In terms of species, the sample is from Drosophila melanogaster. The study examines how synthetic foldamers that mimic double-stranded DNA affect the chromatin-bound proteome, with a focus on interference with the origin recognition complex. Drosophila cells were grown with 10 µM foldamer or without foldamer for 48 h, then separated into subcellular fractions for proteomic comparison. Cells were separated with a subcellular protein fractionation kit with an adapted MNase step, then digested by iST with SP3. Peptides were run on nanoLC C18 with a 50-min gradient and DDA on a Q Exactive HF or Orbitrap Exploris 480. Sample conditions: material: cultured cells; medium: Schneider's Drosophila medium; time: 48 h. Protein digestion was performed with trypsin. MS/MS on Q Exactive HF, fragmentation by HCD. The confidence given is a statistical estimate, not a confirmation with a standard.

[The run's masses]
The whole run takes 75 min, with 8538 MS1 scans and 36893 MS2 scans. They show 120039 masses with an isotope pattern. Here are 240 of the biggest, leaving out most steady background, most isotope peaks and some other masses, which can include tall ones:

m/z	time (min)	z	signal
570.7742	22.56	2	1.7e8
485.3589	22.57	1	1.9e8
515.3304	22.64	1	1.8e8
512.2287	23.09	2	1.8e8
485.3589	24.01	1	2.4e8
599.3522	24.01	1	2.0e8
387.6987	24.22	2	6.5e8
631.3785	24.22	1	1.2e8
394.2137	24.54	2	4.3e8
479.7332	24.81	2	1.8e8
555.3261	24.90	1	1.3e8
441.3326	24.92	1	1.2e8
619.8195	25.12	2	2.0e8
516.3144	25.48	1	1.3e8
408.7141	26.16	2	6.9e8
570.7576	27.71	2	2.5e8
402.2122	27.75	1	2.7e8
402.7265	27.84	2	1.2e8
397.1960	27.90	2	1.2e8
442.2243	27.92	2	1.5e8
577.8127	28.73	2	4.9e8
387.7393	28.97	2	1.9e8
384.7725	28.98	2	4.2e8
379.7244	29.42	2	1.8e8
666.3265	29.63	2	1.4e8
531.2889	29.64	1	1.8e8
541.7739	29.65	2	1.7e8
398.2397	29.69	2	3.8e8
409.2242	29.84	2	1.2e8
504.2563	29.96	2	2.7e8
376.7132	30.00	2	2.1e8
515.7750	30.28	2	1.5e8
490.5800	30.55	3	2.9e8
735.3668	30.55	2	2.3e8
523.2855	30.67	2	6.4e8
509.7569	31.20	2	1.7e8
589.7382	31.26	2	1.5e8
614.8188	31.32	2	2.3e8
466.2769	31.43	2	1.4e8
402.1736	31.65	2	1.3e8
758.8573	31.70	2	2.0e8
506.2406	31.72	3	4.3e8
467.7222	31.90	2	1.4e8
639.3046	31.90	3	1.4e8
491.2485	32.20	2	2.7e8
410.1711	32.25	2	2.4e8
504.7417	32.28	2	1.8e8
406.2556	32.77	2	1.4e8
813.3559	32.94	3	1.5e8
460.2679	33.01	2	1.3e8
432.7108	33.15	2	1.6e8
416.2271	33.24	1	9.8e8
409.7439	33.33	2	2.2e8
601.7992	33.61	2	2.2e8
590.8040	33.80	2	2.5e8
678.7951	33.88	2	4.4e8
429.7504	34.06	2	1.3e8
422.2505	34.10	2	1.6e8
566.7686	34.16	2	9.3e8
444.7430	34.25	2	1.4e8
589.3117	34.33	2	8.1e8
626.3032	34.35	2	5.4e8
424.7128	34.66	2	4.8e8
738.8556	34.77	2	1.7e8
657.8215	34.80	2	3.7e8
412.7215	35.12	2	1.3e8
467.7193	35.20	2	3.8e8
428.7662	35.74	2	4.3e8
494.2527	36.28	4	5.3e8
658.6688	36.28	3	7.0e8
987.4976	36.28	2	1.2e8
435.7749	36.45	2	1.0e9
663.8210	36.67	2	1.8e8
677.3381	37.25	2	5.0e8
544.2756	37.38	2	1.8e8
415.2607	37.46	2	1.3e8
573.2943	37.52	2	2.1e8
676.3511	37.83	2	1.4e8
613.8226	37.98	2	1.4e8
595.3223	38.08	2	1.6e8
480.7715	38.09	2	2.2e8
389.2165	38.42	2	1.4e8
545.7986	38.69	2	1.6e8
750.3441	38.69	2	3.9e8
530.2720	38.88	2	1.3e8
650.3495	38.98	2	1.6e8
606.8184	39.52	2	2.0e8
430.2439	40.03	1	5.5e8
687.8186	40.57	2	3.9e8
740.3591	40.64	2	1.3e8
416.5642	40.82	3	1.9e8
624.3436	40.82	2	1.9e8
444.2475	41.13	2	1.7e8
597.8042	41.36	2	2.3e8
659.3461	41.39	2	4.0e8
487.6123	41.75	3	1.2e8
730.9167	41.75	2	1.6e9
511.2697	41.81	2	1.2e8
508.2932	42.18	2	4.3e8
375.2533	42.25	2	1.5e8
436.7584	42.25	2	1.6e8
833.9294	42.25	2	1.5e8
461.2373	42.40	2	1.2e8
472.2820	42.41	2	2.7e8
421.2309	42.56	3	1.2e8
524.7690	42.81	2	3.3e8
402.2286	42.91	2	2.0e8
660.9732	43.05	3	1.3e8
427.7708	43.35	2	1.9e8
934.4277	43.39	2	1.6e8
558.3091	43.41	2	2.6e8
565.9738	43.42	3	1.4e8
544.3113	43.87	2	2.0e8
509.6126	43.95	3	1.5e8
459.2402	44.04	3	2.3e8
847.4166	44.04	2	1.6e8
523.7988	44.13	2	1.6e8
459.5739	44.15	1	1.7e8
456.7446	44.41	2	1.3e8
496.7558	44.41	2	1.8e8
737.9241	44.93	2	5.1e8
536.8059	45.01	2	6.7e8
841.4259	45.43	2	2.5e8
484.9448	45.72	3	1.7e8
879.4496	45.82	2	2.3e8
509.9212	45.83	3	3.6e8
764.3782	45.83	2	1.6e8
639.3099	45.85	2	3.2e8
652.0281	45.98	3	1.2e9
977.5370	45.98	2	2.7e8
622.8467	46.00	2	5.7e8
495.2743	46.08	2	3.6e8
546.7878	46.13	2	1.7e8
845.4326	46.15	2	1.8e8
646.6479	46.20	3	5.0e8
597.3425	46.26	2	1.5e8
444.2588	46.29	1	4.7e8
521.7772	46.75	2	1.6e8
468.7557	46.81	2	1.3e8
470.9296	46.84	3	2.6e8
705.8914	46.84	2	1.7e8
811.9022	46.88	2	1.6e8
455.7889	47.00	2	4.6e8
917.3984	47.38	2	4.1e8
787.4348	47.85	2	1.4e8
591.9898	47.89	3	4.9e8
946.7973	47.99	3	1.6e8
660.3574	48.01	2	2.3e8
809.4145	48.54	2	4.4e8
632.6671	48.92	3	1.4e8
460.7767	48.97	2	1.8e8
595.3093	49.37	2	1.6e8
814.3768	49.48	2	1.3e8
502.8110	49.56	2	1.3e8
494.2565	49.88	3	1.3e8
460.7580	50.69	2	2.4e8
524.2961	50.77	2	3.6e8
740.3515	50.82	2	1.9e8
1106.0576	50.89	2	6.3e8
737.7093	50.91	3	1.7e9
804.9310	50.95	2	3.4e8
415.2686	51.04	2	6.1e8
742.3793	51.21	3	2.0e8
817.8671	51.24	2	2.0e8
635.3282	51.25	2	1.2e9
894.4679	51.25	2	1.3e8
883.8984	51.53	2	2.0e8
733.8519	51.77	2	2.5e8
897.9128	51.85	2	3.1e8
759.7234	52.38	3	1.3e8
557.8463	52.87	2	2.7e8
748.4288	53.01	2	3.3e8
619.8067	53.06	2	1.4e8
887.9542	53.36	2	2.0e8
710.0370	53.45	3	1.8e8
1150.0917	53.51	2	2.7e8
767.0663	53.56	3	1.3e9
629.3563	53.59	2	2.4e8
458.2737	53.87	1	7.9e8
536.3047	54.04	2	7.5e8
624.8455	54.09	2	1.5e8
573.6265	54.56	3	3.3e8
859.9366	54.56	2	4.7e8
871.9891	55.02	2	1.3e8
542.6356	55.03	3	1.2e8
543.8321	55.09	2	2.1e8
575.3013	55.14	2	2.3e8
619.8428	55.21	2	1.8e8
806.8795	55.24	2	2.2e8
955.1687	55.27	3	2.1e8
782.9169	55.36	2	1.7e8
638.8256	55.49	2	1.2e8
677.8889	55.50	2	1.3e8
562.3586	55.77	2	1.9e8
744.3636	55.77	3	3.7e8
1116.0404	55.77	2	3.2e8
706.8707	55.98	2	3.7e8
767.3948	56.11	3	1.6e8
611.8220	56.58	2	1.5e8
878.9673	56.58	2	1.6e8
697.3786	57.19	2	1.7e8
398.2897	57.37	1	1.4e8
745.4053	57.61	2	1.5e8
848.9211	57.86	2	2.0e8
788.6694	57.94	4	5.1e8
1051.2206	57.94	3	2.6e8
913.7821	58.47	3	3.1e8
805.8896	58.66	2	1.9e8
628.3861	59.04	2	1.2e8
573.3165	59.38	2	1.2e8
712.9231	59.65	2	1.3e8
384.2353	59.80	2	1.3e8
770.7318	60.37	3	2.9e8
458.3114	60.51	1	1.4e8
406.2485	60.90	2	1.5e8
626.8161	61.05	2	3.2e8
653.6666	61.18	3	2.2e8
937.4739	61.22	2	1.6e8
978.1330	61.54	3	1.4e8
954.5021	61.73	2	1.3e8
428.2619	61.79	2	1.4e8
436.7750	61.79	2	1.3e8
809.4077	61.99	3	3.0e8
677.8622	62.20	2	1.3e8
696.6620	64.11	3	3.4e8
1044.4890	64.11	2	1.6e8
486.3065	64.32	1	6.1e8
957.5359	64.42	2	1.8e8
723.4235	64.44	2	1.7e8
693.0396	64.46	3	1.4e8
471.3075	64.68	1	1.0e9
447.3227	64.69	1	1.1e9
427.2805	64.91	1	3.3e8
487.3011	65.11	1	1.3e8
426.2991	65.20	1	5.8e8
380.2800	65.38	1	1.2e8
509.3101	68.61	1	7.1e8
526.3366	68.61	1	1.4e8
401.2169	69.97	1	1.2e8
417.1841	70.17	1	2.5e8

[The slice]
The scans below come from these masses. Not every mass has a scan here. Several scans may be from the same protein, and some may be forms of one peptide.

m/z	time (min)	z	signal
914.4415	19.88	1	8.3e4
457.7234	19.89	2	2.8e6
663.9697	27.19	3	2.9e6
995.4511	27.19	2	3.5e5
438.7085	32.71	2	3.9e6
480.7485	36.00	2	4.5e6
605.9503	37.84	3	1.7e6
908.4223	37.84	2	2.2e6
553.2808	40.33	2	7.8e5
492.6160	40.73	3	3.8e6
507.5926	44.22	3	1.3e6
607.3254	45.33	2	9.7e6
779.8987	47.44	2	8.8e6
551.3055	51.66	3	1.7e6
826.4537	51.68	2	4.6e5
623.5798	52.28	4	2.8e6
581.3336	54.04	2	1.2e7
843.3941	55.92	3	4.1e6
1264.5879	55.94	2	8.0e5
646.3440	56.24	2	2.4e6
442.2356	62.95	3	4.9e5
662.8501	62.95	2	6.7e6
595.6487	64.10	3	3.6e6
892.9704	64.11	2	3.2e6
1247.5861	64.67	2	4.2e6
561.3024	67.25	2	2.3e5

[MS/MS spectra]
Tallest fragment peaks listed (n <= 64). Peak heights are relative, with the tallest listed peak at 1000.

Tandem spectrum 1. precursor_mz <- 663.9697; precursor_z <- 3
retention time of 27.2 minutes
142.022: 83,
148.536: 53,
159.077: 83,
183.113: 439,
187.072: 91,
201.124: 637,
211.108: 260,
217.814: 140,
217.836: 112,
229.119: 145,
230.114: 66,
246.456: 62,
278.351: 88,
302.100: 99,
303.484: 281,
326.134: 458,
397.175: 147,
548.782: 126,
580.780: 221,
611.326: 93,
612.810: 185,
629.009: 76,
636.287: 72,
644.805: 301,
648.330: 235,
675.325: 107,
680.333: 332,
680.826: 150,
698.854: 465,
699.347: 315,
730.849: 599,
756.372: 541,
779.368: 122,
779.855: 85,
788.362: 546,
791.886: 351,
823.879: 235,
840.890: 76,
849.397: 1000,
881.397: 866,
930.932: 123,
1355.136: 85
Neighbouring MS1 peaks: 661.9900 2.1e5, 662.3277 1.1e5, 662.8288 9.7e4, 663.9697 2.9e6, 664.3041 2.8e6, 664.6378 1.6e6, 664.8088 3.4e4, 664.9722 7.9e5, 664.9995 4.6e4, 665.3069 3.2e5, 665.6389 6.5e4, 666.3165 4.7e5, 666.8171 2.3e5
Assignments:
- 849.40: y15-CH4SO++
- 881.40: y15++
- 201.12: a2
- 730.85: y12++
- 788.36: y13++
- 698.85: y12-CH4SO++
- 326.13: b3-H2O
- 791.89: y14-CH4SO++
- 680.33: y11++
- 644.81: y10++
- 211.11: b2-H2O
- 648.33: y11-CH4SO++
- 823.88: y14++
- 580.78: y9++
- 612.81: y10-CH4SO++
- 397.18: b4-H2O
- 229.12: b2
- 548.78: y9-CH4SO++
- 930.93: y16++
- 779.37: y13-H2O++
- 675.33: y5
- 302.10: internal-DAD
- 611.33: y5-CH4SO
- 187.07: internal-DA
- 779.86: y13-NH3++
- 159.08: internal-DA-CO
- 636.29: y10-NH3++
Hits:
1) EVDADTAQAEREPQQM[Oxidation]R, probability 0.99

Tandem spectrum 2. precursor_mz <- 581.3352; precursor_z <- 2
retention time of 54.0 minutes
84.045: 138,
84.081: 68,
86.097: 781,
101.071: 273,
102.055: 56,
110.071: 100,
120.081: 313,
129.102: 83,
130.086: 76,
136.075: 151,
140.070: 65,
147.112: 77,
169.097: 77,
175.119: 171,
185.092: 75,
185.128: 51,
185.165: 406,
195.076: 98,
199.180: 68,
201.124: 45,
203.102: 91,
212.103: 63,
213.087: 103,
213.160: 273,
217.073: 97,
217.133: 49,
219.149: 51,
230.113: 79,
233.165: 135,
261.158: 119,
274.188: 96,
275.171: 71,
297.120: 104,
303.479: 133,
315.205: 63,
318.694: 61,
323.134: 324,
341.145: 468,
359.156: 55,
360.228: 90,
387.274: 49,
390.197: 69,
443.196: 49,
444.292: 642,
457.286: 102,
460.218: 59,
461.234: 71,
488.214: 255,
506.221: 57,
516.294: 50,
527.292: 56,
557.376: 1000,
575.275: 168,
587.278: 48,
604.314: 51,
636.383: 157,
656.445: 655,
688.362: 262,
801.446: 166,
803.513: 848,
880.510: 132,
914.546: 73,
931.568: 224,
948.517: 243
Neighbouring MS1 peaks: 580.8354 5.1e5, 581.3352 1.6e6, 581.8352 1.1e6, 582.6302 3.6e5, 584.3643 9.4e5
Assignments:
- 557.38: y5
- 803.51: y7
- 86.10: immonium L/I
- 656.45: y6
- 444.29: y4
- 341.15: b3-H2O
- 185.17: internal-VL-CO
- 120.08: immonium F
- 101.07: immonium Q
- 213.16: internal-VL
- 488.21: b4-H2O
- 931.57: y8
- 175.12: y1
- 84.05: immonium E-H2O
- 213.09: b2-H2O
- 274.19: y2
- 203.10: a2
- 360.23: internal-FVL
- 230.11: internal-TQ
- 914.55: y8-NH3
- 212.10: internal-TQ-H2O
- 506.22: b4
- 102.06: a1
- 359.16: b3
- 387.27: y3
- 587.28: b5-H2O
Hits:
1) ETQFVLGLVR, probability 0.99

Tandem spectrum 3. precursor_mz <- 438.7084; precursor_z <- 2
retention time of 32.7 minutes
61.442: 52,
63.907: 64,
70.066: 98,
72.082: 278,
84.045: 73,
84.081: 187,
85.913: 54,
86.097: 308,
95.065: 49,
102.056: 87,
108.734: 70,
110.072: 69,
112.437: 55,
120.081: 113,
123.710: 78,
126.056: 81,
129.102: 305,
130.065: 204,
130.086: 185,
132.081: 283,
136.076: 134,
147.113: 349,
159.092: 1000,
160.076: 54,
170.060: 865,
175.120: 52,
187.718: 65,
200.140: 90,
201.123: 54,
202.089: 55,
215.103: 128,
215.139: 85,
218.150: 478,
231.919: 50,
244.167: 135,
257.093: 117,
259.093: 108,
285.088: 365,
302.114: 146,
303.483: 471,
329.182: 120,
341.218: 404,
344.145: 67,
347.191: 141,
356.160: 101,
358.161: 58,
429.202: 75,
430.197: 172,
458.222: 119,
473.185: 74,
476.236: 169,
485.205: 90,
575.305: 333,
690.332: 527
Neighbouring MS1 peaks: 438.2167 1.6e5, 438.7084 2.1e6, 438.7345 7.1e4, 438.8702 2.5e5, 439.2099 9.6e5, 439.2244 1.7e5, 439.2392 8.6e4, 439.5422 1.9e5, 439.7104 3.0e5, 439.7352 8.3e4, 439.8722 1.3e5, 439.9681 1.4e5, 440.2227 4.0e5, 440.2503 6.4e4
Assignments:
- 159.09: immonium W
- 690.33: y6
- 218.15: y2
- 147.11: y1
- 575.31: y5
- 129.10: y1-H2O
- 72.08: immonium V
- 84.08: immonium K-NH3
- 130.09: y1-NH3
- 430.20: p-NH3++
- 476.24: y4
- 302.11: b2
- 347.19: y3
- 215.10: internal-DV
- 329.18: y3-H2O
- 458.22: y4-H2O
- 259.09: internal-EE
- 200.14: y2-H2O
- 102.06: immonium E
- 473.19: internal-DVEE
- 84.05: immonium E-H2O
- 344.15: internal-DVE
- 358.16: internal-VEE
- 201.12: y2-NH3
Hits:
1) WDVEEAK, probability 0.99

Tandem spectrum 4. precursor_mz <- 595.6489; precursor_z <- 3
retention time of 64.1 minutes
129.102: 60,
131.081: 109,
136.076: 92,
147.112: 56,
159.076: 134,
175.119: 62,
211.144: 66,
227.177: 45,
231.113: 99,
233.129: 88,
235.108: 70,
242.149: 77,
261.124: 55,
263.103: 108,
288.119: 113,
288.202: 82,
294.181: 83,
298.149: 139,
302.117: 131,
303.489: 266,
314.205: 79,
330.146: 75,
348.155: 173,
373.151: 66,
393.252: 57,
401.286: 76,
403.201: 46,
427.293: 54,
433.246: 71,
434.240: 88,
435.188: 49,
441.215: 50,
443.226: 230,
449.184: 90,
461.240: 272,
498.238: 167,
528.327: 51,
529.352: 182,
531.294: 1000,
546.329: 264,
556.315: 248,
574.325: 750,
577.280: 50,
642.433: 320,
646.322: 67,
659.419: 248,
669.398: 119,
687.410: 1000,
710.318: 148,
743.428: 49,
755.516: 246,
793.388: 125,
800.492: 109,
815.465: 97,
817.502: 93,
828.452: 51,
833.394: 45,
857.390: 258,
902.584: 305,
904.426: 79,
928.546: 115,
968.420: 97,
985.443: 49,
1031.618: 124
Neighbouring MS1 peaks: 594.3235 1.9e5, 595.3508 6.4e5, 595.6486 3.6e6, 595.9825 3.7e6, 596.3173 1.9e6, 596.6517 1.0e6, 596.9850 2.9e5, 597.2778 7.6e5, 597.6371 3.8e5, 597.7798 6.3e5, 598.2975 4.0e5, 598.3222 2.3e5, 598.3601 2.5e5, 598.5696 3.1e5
Assignments:
- 531.29: y5-CH4SO
- 687.41: b6
- 574.33: b5
- 461.24: b4
- 546.33: a5
- 857.39: y7
- 556.32: b5-H2O
- 443.23: b4-H2O
- 348.16: internal-PYS
- 498.24: y4
- 710.32: y6
- 298.15: y5++
- 302.12: internal-PGM[Oxidation]
- 793.39: y7-CH4SO
- 669.40: b6-H2O
- 928.55: b8
- 800.49: b7
- 263.10: internal-FD
- 968.42: y8-NH3
- 136.08: immonium Y
- 449.18: internal-PGM[Oxidation]F
- 233.13: internal-PY-CO
- 434.24: y4-CH4SO
- 294.18: y2
- 314.21: internal-SLL
- 242.15: internal-LQ
- 330.15: internal-PYS-H2O
- 433.25: a4
- 235.11: internal-FD-CO
- 646.32: y6-CH4SO
- 211.14: b2
- 129.10: y1-H2O
- 147.11: y1
- 261.12: internal-PY
- 427.29: internal-SLLL
- 441.22: y3
- 985.44: y8
- 227.18: internal-LL
Hits:
1) IPYSLLLQFDPGM[Oxidation]FK, probability 0.99
Looks chimeric with: SAEFLLQLLR, 2+, precursor 595.35. Ions: b2 159.08, y1 175.12, b3 288.12, y2 288.20, y3 401.29, b4 435.19, y5 642.43, y6 755.52, y7 902.58, y8 1031.62

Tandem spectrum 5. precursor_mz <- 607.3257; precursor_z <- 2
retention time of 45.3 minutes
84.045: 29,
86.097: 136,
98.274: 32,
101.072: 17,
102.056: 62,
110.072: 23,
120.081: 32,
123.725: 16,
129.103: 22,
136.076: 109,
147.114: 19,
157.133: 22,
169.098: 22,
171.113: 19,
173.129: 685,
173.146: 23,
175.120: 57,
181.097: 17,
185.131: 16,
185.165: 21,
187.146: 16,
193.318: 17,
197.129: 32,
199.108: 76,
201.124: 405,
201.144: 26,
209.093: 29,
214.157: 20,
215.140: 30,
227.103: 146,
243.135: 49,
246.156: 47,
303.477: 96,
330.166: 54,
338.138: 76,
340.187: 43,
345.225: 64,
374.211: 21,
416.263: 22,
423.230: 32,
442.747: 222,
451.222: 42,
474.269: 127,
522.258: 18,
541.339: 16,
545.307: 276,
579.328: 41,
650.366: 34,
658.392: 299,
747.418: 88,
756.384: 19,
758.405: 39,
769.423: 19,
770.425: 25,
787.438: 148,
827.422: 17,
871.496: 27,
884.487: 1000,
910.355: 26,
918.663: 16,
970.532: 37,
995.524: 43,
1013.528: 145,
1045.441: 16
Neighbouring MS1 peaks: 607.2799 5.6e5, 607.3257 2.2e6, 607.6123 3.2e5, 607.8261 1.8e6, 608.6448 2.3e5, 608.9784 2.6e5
Assignments:
- 884.49: y8
- 173.13: a2
- 201.12: b2
- 658.39: y6
- 545.31: y5
- 442.75: y8++
- 787.44: y7
- 227.10: internal-EP
- 1013.53: y9
- 86.10: immonium L/I
- 474.27: y4
- 199.11: internal-EP-CO
- 345.23: y3
- 102.06: immonium E
- 175.12: y1
- 330.17: b3
- 243.14: internal-LE
- 246.16: y2
- 995.52: y9-H2O
- 340.19: internal-LEP
- 215.14: internal-LE-CO
- 84.05: immonium E-H2O
- 209.09: internal-EP-H2O
- 157.13: internal-LA-CO
- 769.42: y7-H2O
- 171.11: internal-VA
- 185.13: internal-LA
Hits:
1) SLEPELAEVAR, probability 0.99

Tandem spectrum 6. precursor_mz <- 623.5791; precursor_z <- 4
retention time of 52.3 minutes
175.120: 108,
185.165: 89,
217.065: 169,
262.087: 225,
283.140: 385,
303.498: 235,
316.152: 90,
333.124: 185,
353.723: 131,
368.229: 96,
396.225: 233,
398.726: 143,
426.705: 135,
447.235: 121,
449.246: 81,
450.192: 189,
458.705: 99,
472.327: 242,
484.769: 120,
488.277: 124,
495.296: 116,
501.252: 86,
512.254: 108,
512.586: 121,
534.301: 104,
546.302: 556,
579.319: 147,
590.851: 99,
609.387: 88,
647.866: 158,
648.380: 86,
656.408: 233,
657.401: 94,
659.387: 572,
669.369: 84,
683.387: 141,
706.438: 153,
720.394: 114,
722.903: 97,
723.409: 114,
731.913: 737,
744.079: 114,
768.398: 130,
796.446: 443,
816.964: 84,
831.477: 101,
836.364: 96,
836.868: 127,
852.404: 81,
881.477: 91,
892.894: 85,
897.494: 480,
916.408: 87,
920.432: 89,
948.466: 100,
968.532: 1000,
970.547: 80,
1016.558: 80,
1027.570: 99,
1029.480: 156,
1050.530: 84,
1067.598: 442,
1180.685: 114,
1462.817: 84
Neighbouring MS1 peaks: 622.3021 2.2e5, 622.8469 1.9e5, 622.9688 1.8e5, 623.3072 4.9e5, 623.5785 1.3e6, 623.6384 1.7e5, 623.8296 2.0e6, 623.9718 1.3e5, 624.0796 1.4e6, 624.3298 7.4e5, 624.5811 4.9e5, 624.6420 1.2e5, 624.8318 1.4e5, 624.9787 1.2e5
Assignments:
- 968.53: y9
- 731.91: y14++
- 659.39: y6
- 546.30: y5
- 897.49: y8
- 796.45: y7
- 1067.60: y10
- 283.14: internal-PAN
- 396.23: internal-IPAN
- 262.09: b2
- 450.19: b8-NH3++
- 333.12: b3
- 647.87: y12++
- 1029.48: b9
- 398.73: y7++
- 683.39: y13++
- 488.28: y14+++
- 447.24: y4
- 484.77: y9++
- 495.30: internal-PANLV
- 723.41: y14-H2O++ isotope
- 744.08: y21+++
- 720.39: y20+++
- 1180.69: y11
- 175.12: y1
- 534.30: y10++
- 458.71: b8++
- 590.85: y11++
- 722.90: y14-H2O++
- 916.41: b8
- 816.96: y16++
- 1462.82: y14
- 852.40: b8-CH4SO
- 449.25: y8++
Hits:
1) M[Oxidation]NAFLEHGIPANLVATHIVNASR, probability 0.99

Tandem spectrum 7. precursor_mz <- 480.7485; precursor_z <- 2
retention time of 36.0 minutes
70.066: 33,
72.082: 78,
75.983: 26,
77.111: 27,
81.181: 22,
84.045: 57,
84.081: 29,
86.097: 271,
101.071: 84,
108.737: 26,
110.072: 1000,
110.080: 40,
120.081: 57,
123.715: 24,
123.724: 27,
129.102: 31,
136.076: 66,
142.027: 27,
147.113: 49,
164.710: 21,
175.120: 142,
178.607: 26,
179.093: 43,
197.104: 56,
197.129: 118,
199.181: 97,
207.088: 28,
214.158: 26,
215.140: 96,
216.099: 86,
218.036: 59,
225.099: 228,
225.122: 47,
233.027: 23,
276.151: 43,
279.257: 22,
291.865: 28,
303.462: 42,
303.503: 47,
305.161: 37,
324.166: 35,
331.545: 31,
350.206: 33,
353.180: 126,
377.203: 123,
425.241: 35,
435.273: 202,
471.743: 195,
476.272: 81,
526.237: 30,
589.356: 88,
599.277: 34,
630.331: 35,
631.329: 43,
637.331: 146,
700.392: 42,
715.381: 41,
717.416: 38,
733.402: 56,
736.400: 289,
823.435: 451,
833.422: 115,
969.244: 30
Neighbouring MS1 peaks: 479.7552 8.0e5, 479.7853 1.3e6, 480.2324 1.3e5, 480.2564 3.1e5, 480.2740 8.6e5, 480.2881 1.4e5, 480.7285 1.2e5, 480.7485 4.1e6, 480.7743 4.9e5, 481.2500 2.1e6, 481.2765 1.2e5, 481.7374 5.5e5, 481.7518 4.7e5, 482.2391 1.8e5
Assignments:
- 110.07: immonium H
- 823.44: y7
- 736.40: y6
- 86.10: immonium L/I
- 225.10: b2
- 435.27: y3
- 471.74: p-H2O++
- 637.33: y5
- 175.12: y1
- 72.08: immonium V
- 120.08: immonium F
- 197.10: a2
- 305.16: y2-NH3
- 324.17: b3
- 207.09: b2-H2O
Hits:
1) HSVSDIFR, probability 0.99

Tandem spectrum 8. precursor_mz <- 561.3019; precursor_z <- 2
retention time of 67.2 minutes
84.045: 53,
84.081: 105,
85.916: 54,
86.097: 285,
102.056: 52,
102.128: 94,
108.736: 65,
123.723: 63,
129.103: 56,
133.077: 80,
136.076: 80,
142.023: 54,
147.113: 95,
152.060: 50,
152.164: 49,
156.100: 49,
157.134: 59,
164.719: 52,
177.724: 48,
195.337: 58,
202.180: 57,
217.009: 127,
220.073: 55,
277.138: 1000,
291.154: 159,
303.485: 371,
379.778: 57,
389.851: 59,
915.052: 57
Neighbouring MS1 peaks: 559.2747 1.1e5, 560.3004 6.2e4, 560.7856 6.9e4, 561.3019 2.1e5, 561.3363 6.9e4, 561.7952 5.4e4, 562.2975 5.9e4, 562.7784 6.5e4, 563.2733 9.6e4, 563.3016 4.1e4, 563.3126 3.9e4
Assignments: -
Hits: no reliable match

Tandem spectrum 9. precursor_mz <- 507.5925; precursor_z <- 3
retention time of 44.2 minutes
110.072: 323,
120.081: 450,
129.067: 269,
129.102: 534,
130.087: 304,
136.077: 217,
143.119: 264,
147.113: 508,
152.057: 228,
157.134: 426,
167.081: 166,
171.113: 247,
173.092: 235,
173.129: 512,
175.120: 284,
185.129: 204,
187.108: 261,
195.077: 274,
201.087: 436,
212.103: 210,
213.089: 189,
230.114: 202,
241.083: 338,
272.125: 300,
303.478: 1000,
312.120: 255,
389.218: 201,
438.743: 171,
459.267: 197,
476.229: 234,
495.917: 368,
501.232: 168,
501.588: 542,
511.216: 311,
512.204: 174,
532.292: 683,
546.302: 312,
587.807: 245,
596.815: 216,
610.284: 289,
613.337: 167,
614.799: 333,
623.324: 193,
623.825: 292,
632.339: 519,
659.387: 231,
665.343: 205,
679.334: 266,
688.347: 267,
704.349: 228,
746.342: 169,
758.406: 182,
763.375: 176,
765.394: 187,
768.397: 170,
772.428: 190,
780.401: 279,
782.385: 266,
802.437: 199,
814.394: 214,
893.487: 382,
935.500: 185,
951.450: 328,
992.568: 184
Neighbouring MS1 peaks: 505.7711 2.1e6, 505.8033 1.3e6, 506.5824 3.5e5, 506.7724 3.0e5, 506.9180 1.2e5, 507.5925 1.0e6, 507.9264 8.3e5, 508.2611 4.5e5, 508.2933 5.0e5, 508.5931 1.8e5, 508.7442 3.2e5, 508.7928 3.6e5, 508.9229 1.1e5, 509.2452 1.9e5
Assignments: -
Hits: no confident match

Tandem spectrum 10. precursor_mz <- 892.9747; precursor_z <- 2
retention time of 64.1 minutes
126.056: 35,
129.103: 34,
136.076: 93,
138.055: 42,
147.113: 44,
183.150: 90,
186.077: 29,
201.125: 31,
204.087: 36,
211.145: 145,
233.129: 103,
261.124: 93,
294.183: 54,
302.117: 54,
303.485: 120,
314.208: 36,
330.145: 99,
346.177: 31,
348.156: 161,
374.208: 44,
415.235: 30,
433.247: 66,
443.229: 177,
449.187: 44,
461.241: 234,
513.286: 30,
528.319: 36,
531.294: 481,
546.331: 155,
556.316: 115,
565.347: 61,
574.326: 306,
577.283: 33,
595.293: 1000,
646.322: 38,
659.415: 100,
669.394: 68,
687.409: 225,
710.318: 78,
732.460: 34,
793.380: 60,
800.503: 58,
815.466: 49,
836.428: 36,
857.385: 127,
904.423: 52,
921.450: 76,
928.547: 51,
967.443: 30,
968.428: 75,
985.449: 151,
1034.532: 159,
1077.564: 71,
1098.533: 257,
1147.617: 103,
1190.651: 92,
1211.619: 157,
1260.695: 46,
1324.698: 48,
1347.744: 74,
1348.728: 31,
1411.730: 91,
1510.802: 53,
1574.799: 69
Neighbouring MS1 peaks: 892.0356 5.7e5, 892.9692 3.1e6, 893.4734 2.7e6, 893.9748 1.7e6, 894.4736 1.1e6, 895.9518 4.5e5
Same neutral mass as scan 4, in a different charge state and at about the same time. The peaks in common include that scan's b5, b6, b8, y1, y2, y6, y7 and y8.
Assignments:
- 595.29: y5
- 531.29: y5-CH4SO
- 574.33: b5
- 1098.53: y9
- 461.24: b4
- 687.41: b6
- 443.23: b4-H2O
- 348.16: internal-PYS
- 1034.53: y9-CH4SO
- 1211.62: y10
- 546.33: a5
- 985.45: y8
- 211.15: b2
- 857.39: y7
- 556.32: b5-H2O
- 233.13: internal-PY-CO
- 1147.62: y10-CH4SO
- 659.42: a6
- 330.15: internal-PYS-H2O
- 136.08: immonium Y
- 261.12: internal-PY
- 1190.65: b10
- 1411.73: y12
- 183.15: a2
- 710.32: y6
- 921.45: y8-CH4SO
- 968.43: y8-NH3
- 1574.80: y13
- 669.39: b6-H2O
- 433.25: a4
- 302.12: internal-PGM[Oxidation]
- 294.18: y2
- 1510.80: y13-CH4SO
- 928.55: b8
- 1324.70: y11
- 1260.70: y11-CH4SO
- 147.11: y1
- 374.21: b3
- 449.19: internal-PGM[Oxidation]F
- 646.32: y6-CH4SO
- 314.21: internal-SLL
- 836.43: y14++
- 129.10: y1-H2O
- 201.13: internal-SL
- 967.44: y8-H2O
Hits:
1) IPYSLLLQFDPGM[Oxidation]FK, probability 0.90

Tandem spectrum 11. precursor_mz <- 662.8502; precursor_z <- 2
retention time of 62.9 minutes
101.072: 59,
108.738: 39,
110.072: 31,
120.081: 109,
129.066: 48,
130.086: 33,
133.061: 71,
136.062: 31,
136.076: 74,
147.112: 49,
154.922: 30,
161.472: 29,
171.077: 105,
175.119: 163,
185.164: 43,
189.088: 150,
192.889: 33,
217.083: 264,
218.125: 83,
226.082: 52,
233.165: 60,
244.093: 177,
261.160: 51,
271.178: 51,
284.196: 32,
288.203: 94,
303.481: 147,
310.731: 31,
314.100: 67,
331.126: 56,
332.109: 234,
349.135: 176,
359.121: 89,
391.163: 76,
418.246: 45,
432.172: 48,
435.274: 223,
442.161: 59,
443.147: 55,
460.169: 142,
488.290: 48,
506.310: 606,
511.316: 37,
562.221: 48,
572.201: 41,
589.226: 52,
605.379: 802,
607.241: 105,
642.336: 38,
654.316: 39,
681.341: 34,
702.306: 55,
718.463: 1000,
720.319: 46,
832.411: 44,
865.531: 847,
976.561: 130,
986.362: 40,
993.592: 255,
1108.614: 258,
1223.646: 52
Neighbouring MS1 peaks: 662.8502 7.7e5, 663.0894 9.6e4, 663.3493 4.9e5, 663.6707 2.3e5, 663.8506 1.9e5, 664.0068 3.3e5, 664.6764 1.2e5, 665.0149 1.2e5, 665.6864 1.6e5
Assignments:
- 718.46: y6
- 865.53: y7
- 605.38: y5
- 506.31: y4
- 217.08: b2
- 1108.61: y9
- 993.59: y8
- 332.11: b3
- 435.27: y3
- 244.09: internal-DQ
- 175.12: y1
- 189.09: a2
- 460.17: b4
- 976.56: y8-NH3
- 120.08: immonium F
- 607.24: b5
- 288.20: y2
- 359.12: internal-DDQ
- 391.16: internal-DQF
- 314.10: b3-H2O
- 233.17: internal-FL-CO
- 101.07: immonium Q
- 442.16: b4-H2O
- 702.31: b6-H2O
- 443.15: b4-NH3
- 589.23: b5-H2O
- 1223.65: y10
- 271.18: y2-NH3
- 261.16: internal-FL
- 432.17: a4
- 488.29: internal-QFLV
- 720.32: b6
- 418.25: y3-NH3
- 284.20: internal-LVA
Hits:
1) TDDQFLVAFLR, probability 0.99

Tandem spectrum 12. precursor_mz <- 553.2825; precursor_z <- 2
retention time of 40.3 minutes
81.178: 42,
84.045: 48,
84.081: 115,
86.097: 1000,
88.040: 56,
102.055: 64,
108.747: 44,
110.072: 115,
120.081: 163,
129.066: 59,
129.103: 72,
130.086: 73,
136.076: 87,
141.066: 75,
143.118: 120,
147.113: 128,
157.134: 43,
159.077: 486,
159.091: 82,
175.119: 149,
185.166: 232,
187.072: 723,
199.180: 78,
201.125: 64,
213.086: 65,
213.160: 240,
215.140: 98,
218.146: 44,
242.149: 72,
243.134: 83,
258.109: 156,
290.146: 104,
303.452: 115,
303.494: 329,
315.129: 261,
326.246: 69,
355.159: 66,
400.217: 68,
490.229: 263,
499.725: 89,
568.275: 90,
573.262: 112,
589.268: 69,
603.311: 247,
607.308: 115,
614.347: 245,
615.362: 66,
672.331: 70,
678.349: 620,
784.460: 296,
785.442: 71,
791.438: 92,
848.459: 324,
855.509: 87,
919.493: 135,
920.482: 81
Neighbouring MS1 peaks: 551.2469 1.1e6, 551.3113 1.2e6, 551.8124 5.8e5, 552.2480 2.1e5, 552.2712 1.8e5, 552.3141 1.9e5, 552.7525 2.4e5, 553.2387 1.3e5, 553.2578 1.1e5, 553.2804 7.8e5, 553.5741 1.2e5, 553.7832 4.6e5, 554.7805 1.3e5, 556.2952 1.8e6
Assignments:
- 86.10: immonium L/I
- 187.07: b2
- 678.35: y6
- 159.08: a2
- 848.46: y8
- 784.46: y8-CH4SO
- 315.13: b4
- 614.35: y6-CH4SO
- 258.11: b3
- 919.49: y9
- 147.11: y1
- 84.08: immonium K-NH3
- 607.31: y5
- 791.44: y7
- 130.09: y1-NH3
- 242.15: internal-AGI
- 129.10: y1-H2O
- 102.06: immonium E
- 129.07: internal-AG
- 88.04: a1
- 84.05: immonium E-H2O
Hits:
1) DAAGIAM[Oxidation]EAIK, probability 0.99

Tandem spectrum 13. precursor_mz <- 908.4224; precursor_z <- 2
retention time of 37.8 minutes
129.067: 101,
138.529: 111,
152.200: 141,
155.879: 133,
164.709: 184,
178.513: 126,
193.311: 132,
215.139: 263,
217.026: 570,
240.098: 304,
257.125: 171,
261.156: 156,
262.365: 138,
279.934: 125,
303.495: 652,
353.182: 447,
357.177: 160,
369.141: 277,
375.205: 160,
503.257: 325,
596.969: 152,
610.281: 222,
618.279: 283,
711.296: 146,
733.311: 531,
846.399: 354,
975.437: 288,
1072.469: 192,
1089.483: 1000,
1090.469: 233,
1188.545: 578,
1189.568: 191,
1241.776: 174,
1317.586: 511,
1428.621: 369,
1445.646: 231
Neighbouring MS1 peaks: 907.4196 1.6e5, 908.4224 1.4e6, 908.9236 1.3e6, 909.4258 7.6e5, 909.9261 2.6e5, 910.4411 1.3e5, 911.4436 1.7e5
Assignments:
- 1089.48: y9
- 1188.55: y10
- 733.31: y6
- 1317.59: y11
- 353.18: b3-H2O
- 1428.62: y12-NH3
- 846.40: y7
- 503.26: y4
- 975.44: y8
- 618.28: y5
- 215.14: a2
- 1445.65: y12
- 610.28: b5-H2O
- 1072.47: y9-NH3
- 257.13: internal-QQ
- 375.21: y3
- 357.18: internal-QEV
- 261.16: y2
Hits:
1) EIQQEVNEIDDQNNK, probability 0.99

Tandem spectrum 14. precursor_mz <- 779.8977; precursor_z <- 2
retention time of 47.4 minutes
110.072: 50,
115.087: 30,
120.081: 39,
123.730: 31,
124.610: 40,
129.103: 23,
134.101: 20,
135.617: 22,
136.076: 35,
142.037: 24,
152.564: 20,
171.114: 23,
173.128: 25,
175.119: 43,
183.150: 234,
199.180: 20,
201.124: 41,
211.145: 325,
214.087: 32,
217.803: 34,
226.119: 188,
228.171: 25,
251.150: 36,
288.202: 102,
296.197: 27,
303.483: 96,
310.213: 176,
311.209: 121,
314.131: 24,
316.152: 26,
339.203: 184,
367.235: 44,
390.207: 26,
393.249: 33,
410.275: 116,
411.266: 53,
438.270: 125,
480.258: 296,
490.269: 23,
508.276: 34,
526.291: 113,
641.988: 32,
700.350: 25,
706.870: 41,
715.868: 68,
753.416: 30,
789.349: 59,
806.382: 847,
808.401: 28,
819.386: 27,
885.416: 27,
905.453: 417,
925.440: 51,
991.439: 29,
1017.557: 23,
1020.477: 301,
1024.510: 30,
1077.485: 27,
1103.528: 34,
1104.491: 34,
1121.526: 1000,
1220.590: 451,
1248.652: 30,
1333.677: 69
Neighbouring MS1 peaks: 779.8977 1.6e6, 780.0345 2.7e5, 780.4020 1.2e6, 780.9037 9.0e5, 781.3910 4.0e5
Assignments:
- 1121.53: y10
- 806.38: y7
- 1220.59: y11
- 905.45: y8
- 211.15: internal-PL
- 1020.48: y9
- 480.26: y4
- 183.15: internal-PL-CO
- 226.12: b3
- 339.20: b4
- 310.21: internal-PLV
- 438.27: b5
- 311.21: a4
- 410.28: a5
- 526.29: internal-PLVTD
- 1333.68: y12
- 715.87: y13++
- 789.35: y7-NH3
- 175.12: y1
- 201.12: internal-VT
- 706.87: y13-H2O++
- 120.08: immonium F
- 1104.49: y10-NH3
- 753.42: b8
- 316.15: internal-VTD
- 173.13: internal-VT-CO
Hits:
1) GAPLVTDVPNDGTFR, probability 0.99

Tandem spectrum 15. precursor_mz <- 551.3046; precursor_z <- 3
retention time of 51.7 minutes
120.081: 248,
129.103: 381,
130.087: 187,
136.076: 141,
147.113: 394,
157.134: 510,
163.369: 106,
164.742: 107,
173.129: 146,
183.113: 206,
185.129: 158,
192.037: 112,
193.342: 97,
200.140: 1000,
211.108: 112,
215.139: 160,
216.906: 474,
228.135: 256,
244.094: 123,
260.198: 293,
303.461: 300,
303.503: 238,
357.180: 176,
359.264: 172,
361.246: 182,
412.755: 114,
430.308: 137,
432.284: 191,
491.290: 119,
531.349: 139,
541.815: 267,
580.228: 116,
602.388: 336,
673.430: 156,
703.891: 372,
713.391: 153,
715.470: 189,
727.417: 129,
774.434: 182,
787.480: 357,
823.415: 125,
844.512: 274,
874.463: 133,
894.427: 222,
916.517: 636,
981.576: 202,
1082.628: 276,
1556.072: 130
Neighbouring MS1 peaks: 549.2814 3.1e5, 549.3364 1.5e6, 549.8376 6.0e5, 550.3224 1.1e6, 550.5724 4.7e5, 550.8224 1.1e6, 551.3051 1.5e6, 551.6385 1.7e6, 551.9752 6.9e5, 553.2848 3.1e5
Assignments:
- 200.14: a2
- 157.13: internal-LA-CO
- 147.11: y1
- 129.10: y1-H2O
- 703.89: y13-H2O++
- 602.39: y6
- 260.20: y2
- 1082.63: y10
- 844.51: y8
- 541.82: y10++
- 228.14: b2
- 981.58: y9
- 432.28: y4
- 715.47: y7
- 130.09: y1-NH3
- 361.25: y3
- 357.18: b3
- 215.14: internal-TL
- 185.13: internal-LA
- 531.35: y5
- 244.09: internal-EN
- 491.29: y9++
- 211.11: b2-NH3
Hits:
1) NLENVTHELAVATLK, probability 0.99

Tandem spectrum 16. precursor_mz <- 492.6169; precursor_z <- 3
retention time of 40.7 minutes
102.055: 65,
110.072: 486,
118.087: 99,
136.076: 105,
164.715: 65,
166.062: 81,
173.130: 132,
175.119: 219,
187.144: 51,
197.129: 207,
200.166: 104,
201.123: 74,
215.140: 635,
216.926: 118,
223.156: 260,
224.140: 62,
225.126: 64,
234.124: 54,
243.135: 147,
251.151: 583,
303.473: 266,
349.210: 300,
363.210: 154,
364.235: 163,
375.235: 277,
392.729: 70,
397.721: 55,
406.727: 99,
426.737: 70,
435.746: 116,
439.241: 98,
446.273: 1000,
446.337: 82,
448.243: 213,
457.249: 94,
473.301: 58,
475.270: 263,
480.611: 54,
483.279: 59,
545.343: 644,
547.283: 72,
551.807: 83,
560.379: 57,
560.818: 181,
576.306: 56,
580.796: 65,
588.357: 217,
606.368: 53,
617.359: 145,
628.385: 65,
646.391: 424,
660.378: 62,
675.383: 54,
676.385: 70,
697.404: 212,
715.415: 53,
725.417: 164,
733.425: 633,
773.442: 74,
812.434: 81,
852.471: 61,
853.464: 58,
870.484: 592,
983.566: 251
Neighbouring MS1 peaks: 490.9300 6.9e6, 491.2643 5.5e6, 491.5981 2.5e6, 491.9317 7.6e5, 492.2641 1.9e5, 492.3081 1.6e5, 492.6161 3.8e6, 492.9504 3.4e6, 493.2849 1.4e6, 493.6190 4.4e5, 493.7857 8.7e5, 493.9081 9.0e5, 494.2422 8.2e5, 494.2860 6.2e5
Assignments:
- 446.27: y4
- 545.34: y5
- 215.14: a2
- 733.43: y7
- 870.48: y8
- 251.15: internal-LH
- 110.07: immonium H
- 646.39: y6
- 375.24: y3
- 475.27: b4-H2O
- 223.16: internal-LH-CO
- 983.57: y9
- 175.12: y1
- 588.36: b5-H2O
- 560.82: y10++
- 725.42: b6-H2O
- 364.24: internal-LLH
- 363.21: b6-H2O++
- 243.14: b2
- 617.36: y11++
- 173.13: internal-TV-CO
- 435.75: y8++
- 406.73: b7-H2O++
- 457.25: b8-H2O++
- 551.81: y10-H2O++
- 201.12: internal-TV
- 426.74: y8-H2O++
- 102.06: a1
- 628.39: y6-H2O
- 225.13: b2-H2O
- 852.47: y8-H2O
- 483.28: y9-H2O++
- 853.46: y8-NH3
- 715.42: y7-H2O
- 606.37: b5
Hits:
1) ELLHIHSTVASLR, probability 0.99

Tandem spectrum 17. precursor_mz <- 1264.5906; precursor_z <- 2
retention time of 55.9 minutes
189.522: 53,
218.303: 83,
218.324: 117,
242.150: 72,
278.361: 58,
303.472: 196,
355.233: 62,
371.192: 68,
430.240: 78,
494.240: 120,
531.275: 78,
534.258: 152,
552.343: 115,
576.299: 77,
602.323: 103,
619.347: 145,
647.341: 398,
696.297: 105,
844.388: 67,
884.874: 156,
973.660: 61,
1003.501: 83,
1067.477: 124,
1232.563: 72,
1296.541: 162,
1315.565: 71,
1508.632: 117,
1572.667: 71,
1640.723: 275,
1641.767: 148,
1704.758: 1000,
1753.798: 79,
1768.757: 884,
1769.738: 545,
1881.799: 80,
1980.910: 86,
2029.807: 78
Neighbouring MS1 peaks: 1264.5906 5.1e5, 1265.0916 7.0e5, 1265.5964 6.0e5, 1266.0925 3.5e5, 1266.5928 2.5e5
Assignments:
- 1768.76: y17
- 647.34: b6
- 1296.54: y13
- 884.87: y17++
- 619.35: a6
- 1067.48: y10
- 494.24: y4
- 1508.63: y15-CH4SO
- 696.30: y6
- 1881.80: y18
- 430.24: y4-CH4SO
- 242.15: b3
- 355.23: b4
Hits:
1) AIGLEYLPVEM[Oxidation]GGDNGSLSDAM[Oxidation]TR, probability 0.90

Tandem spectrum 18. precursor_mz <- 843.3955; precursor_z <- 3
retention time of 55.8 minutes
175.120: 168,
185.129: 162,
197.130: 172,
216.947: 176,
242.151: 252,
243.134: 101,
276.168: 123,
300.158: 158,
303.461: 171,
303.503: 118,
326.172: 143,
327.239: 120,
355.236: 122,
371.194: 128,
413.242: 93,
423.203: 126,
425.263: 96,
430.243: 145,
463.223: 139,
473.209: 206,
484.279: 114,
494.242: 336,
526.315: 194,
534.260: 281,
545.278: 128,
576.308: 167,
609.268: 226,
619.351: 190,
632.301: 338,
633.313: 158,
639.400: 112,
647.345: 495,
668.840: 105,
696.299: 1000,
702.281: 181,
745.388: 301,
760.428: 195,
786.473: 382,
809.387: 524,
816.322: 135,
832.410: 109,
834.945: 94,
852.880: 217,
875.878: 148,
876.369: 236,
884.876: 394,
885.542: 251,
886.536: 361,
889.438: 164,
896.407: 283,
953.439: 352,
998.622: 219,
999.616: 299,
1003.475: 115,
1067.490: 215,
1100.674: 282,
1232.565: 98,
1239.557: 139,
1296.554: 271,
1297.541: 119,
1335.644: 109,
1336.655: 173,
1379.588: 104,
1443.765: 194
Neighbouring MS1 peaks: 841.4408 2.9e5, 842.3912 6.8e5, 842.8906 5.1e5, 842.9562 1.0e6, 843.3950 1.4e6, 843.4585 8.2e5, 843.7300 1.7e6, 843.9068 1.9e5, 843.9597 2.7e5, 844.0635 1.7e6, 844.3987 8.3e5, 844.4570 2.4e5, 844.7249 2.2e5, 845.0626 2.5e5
Same neutral mass as scan 17, in a different charge state and at about the same time. Shared peaks include that scan's b3, b4, b6, y4, y6, y10, y13 and y17++.
Assignments:
- 696.30: y6
- 809.39: y7
- 647.35: b6
- 884.88: y17++
- 953.44: y9
- 632.30: y6-CH4SO
- 494.24: y4
- 745.39: y7-CH4SO
- 896.41: y8
- 1296.55: y13
- 242.15: b3
- 876.37: y17-NH3++
- 609.27: y5
- 852.88: y17-CH4SO++
- 1067.49: y10
- 473.21: internal-PVEM[Oxidation]
- 760.43: b7
- 619.35: a6
- 197.13: internal-PV
- 175.12: y1
- 889.44: y9-CH4SO
- 185.13: b2
- 300.16: internal-GLE
- 875.88: y17-H2O++
- 430.24: y4-CH4SO
- 326.17: internal-PVE
- 463.22: internal-GLEY
- 423.20: y3
- 276.17: y2
- 355.24: b4
- 327.24: a4
- 484.28: b5
- 1379.59: y14-CH4SO
- 243.13: internal-LE
- 413.24: internal-IGLE
Hits:
1) AIGLEYLPVEM[Oxidation]GGDNGSLSDAM[Oxidation]TR, probability 0.99

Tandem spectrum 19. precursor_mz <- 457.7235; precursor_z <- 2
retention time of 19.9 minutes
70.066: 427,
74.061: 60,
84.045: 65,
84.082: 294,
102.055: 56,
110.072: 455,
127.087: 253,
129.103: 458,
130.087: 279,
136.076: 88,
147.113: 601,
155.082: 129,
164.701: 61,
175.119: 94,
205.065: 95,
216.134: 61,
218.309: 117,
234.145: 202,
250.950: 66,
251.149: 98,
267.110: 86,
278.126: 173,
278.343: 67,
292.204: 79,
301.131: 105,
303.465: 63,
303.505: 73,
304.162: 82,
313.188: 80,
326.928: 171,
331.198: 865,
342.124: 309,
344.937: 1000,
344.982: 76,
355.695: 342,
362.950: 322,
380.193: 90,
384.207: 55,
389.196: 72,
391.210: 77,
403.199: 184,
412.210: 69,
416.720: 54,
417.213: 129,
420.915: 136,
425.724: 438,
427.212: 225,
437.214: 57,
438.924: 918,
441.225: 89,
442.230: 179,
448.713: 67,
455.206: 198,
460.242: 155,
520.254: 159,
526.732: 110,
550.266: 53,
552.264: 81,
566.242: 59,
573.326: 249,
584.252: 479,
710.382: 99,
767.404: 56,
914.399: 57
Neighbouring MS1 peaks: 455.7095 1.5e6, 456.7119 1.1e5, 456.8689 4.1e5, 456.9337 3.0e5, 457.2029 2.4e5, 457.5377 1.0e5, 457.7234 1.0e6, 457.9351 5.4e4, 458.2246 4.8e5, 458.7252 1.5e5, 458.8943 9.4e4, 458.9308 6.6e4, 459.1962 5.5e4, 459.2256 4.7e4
Assignments:
- 331.20: y3
- 147.11: y1
- 584.25: b5
- 129.10: y1-H2O
- 110.07: immonium H
- 425.72: p-CH4SO++
- 70.07: immonium P
- 355.70: y6++
- 342.12: b3
- 84.08: immonium K-NH3
- 130.09: y1-NH3
- 573.33: y5
- 427.21: a4
- 234.15: y2
- 455.21: b4
- 442.23: y4-H2O
- 278.13: b3-CH4SO
- 520.25: b5-CH4SO
- 460.24: y4
- 710.38: y6
- 251.15: internal-HI
- 205.07: b2
- 380.19: internal-HIE
- 313.19: y3-H2O
- 391.21: b4-CH4SO
- 448.71: p-H2O++
- 84.05: immonium E-H2O
- 216.13: y2-H2O
- 566.24: b5-H2O
- 437.21: internal-GHIE
- 767.40: y7
- 102.06: immonium E
- 384.21: y7++
Hits:
1) M[Oxidation]GHIEPSK, probability 0.99

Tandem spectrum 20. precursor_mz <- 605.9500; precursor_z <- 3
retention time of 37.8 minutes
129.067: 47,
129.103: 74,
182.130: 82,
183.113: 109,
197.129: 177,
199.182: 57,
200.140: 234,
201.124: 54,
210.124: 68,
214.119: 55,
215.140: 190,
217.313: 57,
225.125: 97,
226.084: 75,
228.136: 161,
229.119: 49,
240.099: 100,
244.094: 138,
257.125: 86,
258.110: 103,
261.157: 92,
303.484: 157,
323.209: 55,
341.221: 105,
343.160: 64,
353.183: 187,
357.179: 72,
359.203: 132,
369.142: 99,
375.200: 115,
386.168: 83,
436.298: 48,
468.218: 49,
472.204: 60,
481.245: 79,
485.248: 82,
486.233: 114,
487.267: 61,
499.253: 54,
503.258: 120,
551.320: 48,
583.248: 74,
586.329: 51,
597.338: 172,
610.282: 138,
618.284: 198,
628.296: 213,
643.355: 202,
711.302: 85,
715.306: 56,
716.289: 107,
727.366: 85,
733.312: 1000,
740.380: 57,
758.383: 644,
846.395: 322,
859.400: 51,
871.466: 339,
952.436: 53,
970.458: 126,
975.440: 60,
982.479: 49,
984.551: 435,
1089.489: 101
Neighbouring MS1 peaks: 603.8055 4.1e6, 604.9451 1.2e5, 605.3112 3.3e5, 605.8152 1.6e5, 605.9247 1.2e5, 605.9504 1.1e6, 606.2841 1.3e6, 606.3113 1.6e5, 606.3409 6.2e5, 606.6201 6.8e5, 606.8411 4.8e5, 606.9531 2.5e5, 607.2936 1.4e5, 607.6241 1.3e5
The same neutral mass as scan 13, at another charge and at about the same time. The peaks in common include that scan's y2, y3, y4, y5, y6, y7, y8 and y9.
Assignments:
- 733.31: y6
- 846.40: y7
- 628.30: b5
- 618.28: y5
- 215.14: a2
- 353.18: b3-H2O
- 244.09: internal-NE
- 610.28: b5-H2O
- 970.46: b8
- 503.26: y4
- 375.20: y3
- 486.23: y4-NH3
- 716.29: y6-NH3
- 258.11: internal-QE
- 1089.49: y9
- 240.10: internal-QE-H2O
- 225.13: b2-H2O
- 261.16: y2
- 257.13: internal-QQ
- 727.37: b6
- 386.17: internal-QQE
- 485.25: y4-H2O
- 481.25: b4-H2O
- 226.08: internal-NE-H2O
- 129.10: y1-H2O
- 357.18: internal-QEV
- 343.16: internal-EVN
- 472.20: internal-EVNE
- 975.44: y8
- 715.31: y6-H2O
- 214.12: internal-VN
- 499.25: b4
- 201.12: internal-EV-CO
- 952.44: b8-H2O
- 229.12: internal-EV
Hits:
1) EIQQEVNEIDDQNNK, probability 0.99
Looks chimeric with: QVLLNGVQPSR, 2+, precursor 605.85. Ions: b2 228.14, b3 341.22, y3 359.20, y4 487.27, y5 586.33, y6 643.36

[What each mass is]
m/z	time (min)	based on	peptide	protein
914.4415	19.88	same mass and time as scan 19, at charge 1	M[Oxidation]GHIEPSK	SD04017p (Q7K1M4)
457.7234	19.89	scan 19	M[Oxidation]GHIEPSK	SD04017p (Q7K1M4)
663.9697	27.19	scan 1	EVDADTAQAEREPQQM[Oxidation]R	GCS2beta
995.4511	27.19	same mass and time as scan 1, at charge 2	EVDADTAQAEREPQQM[Oxidation]R	GCS2beta
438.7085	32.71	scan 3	WDVEEAK	SD04017p (Q7K1M4)
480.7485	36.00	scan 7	HSVSDIFR	SD04017p (Q7K1M4)
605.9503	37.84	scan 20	EIQQEVNEIDDQNNK	GCS2beta
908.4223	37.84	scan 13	EIQQEVNEIDDQNNK	GCS2beta
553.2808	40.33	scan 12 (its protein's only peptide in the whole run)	DAAGIAM[Oxidation]EAIK	SrpRalpha (rests on one peptide)
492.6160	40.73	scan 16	ELLHIHSTVASLR	SD04017p (Q7K1M4)
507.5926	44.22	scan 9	no label	-
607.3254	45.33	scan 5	SLEPELAEVAR	SD04017p (Q7K1M4)
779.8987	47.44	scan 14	GAPLVTDVPNDGTFR	SD04017p (Q7K1M4)
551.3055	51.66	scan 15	NLENVTHELAVATLK	dlg1
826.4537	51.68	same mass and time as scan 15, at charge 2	NLENVTHELAVATLK	dlg1
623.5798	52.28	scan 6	M[Oxidation]NAFLEHGIPANLVATHIVNASR	SD04017p (Q7K1M4)
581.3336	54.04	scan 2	ETQFVLGLVR	SD04017p (Q7K1M4)
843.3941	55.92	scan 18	AIGLEYLPVEM[Oxidation]GGDNGSLSDAM[Oxidation]TR	SD04017p (Q7K1M4)
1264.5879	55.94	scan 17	AIGLEYLPVEM[Oxidation]GGDNGSLSDAM[Oxidation]TR	SD04017p (Q7K1M4)
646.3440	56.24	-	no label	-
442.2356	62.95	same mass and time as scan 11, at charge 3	TDDQFLVAFLR	SD04017p (Q7K1M4)
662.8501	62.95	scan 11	TDDQFLVAFLR	SD04017p (Q7K1M4)
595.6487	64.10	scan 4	IPYSLLLQFDPGM[Oxidation]FK	SD04017p (Q7K1M4)
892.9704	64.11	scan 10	IPYSLLLQFDPGM[Oxidation]FK	SD04017p (Q7K1M4)
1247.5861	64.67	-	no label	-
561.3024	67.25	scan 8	no label	-

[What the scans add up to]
- Scans 1, 13 and 20: 2 peptides of Glucosidase 2 subunit beta (GCS2beta, Q9VJD1). These scans cover residues 214-230 and 407-421 of its 548 residues.
- Scans 2, 3, 4, 5, 6, 7, 10, 11, 14, 16, 17, 18 and 19: 11 peptides of SD04017p (Dmel\CG1902, Q7K1M4). These scans cover residues 6-16, 47-57, 61-67, 121-136, 166-180, 182-214, 221-233, 235-258 and 293-307 of its 312 residues.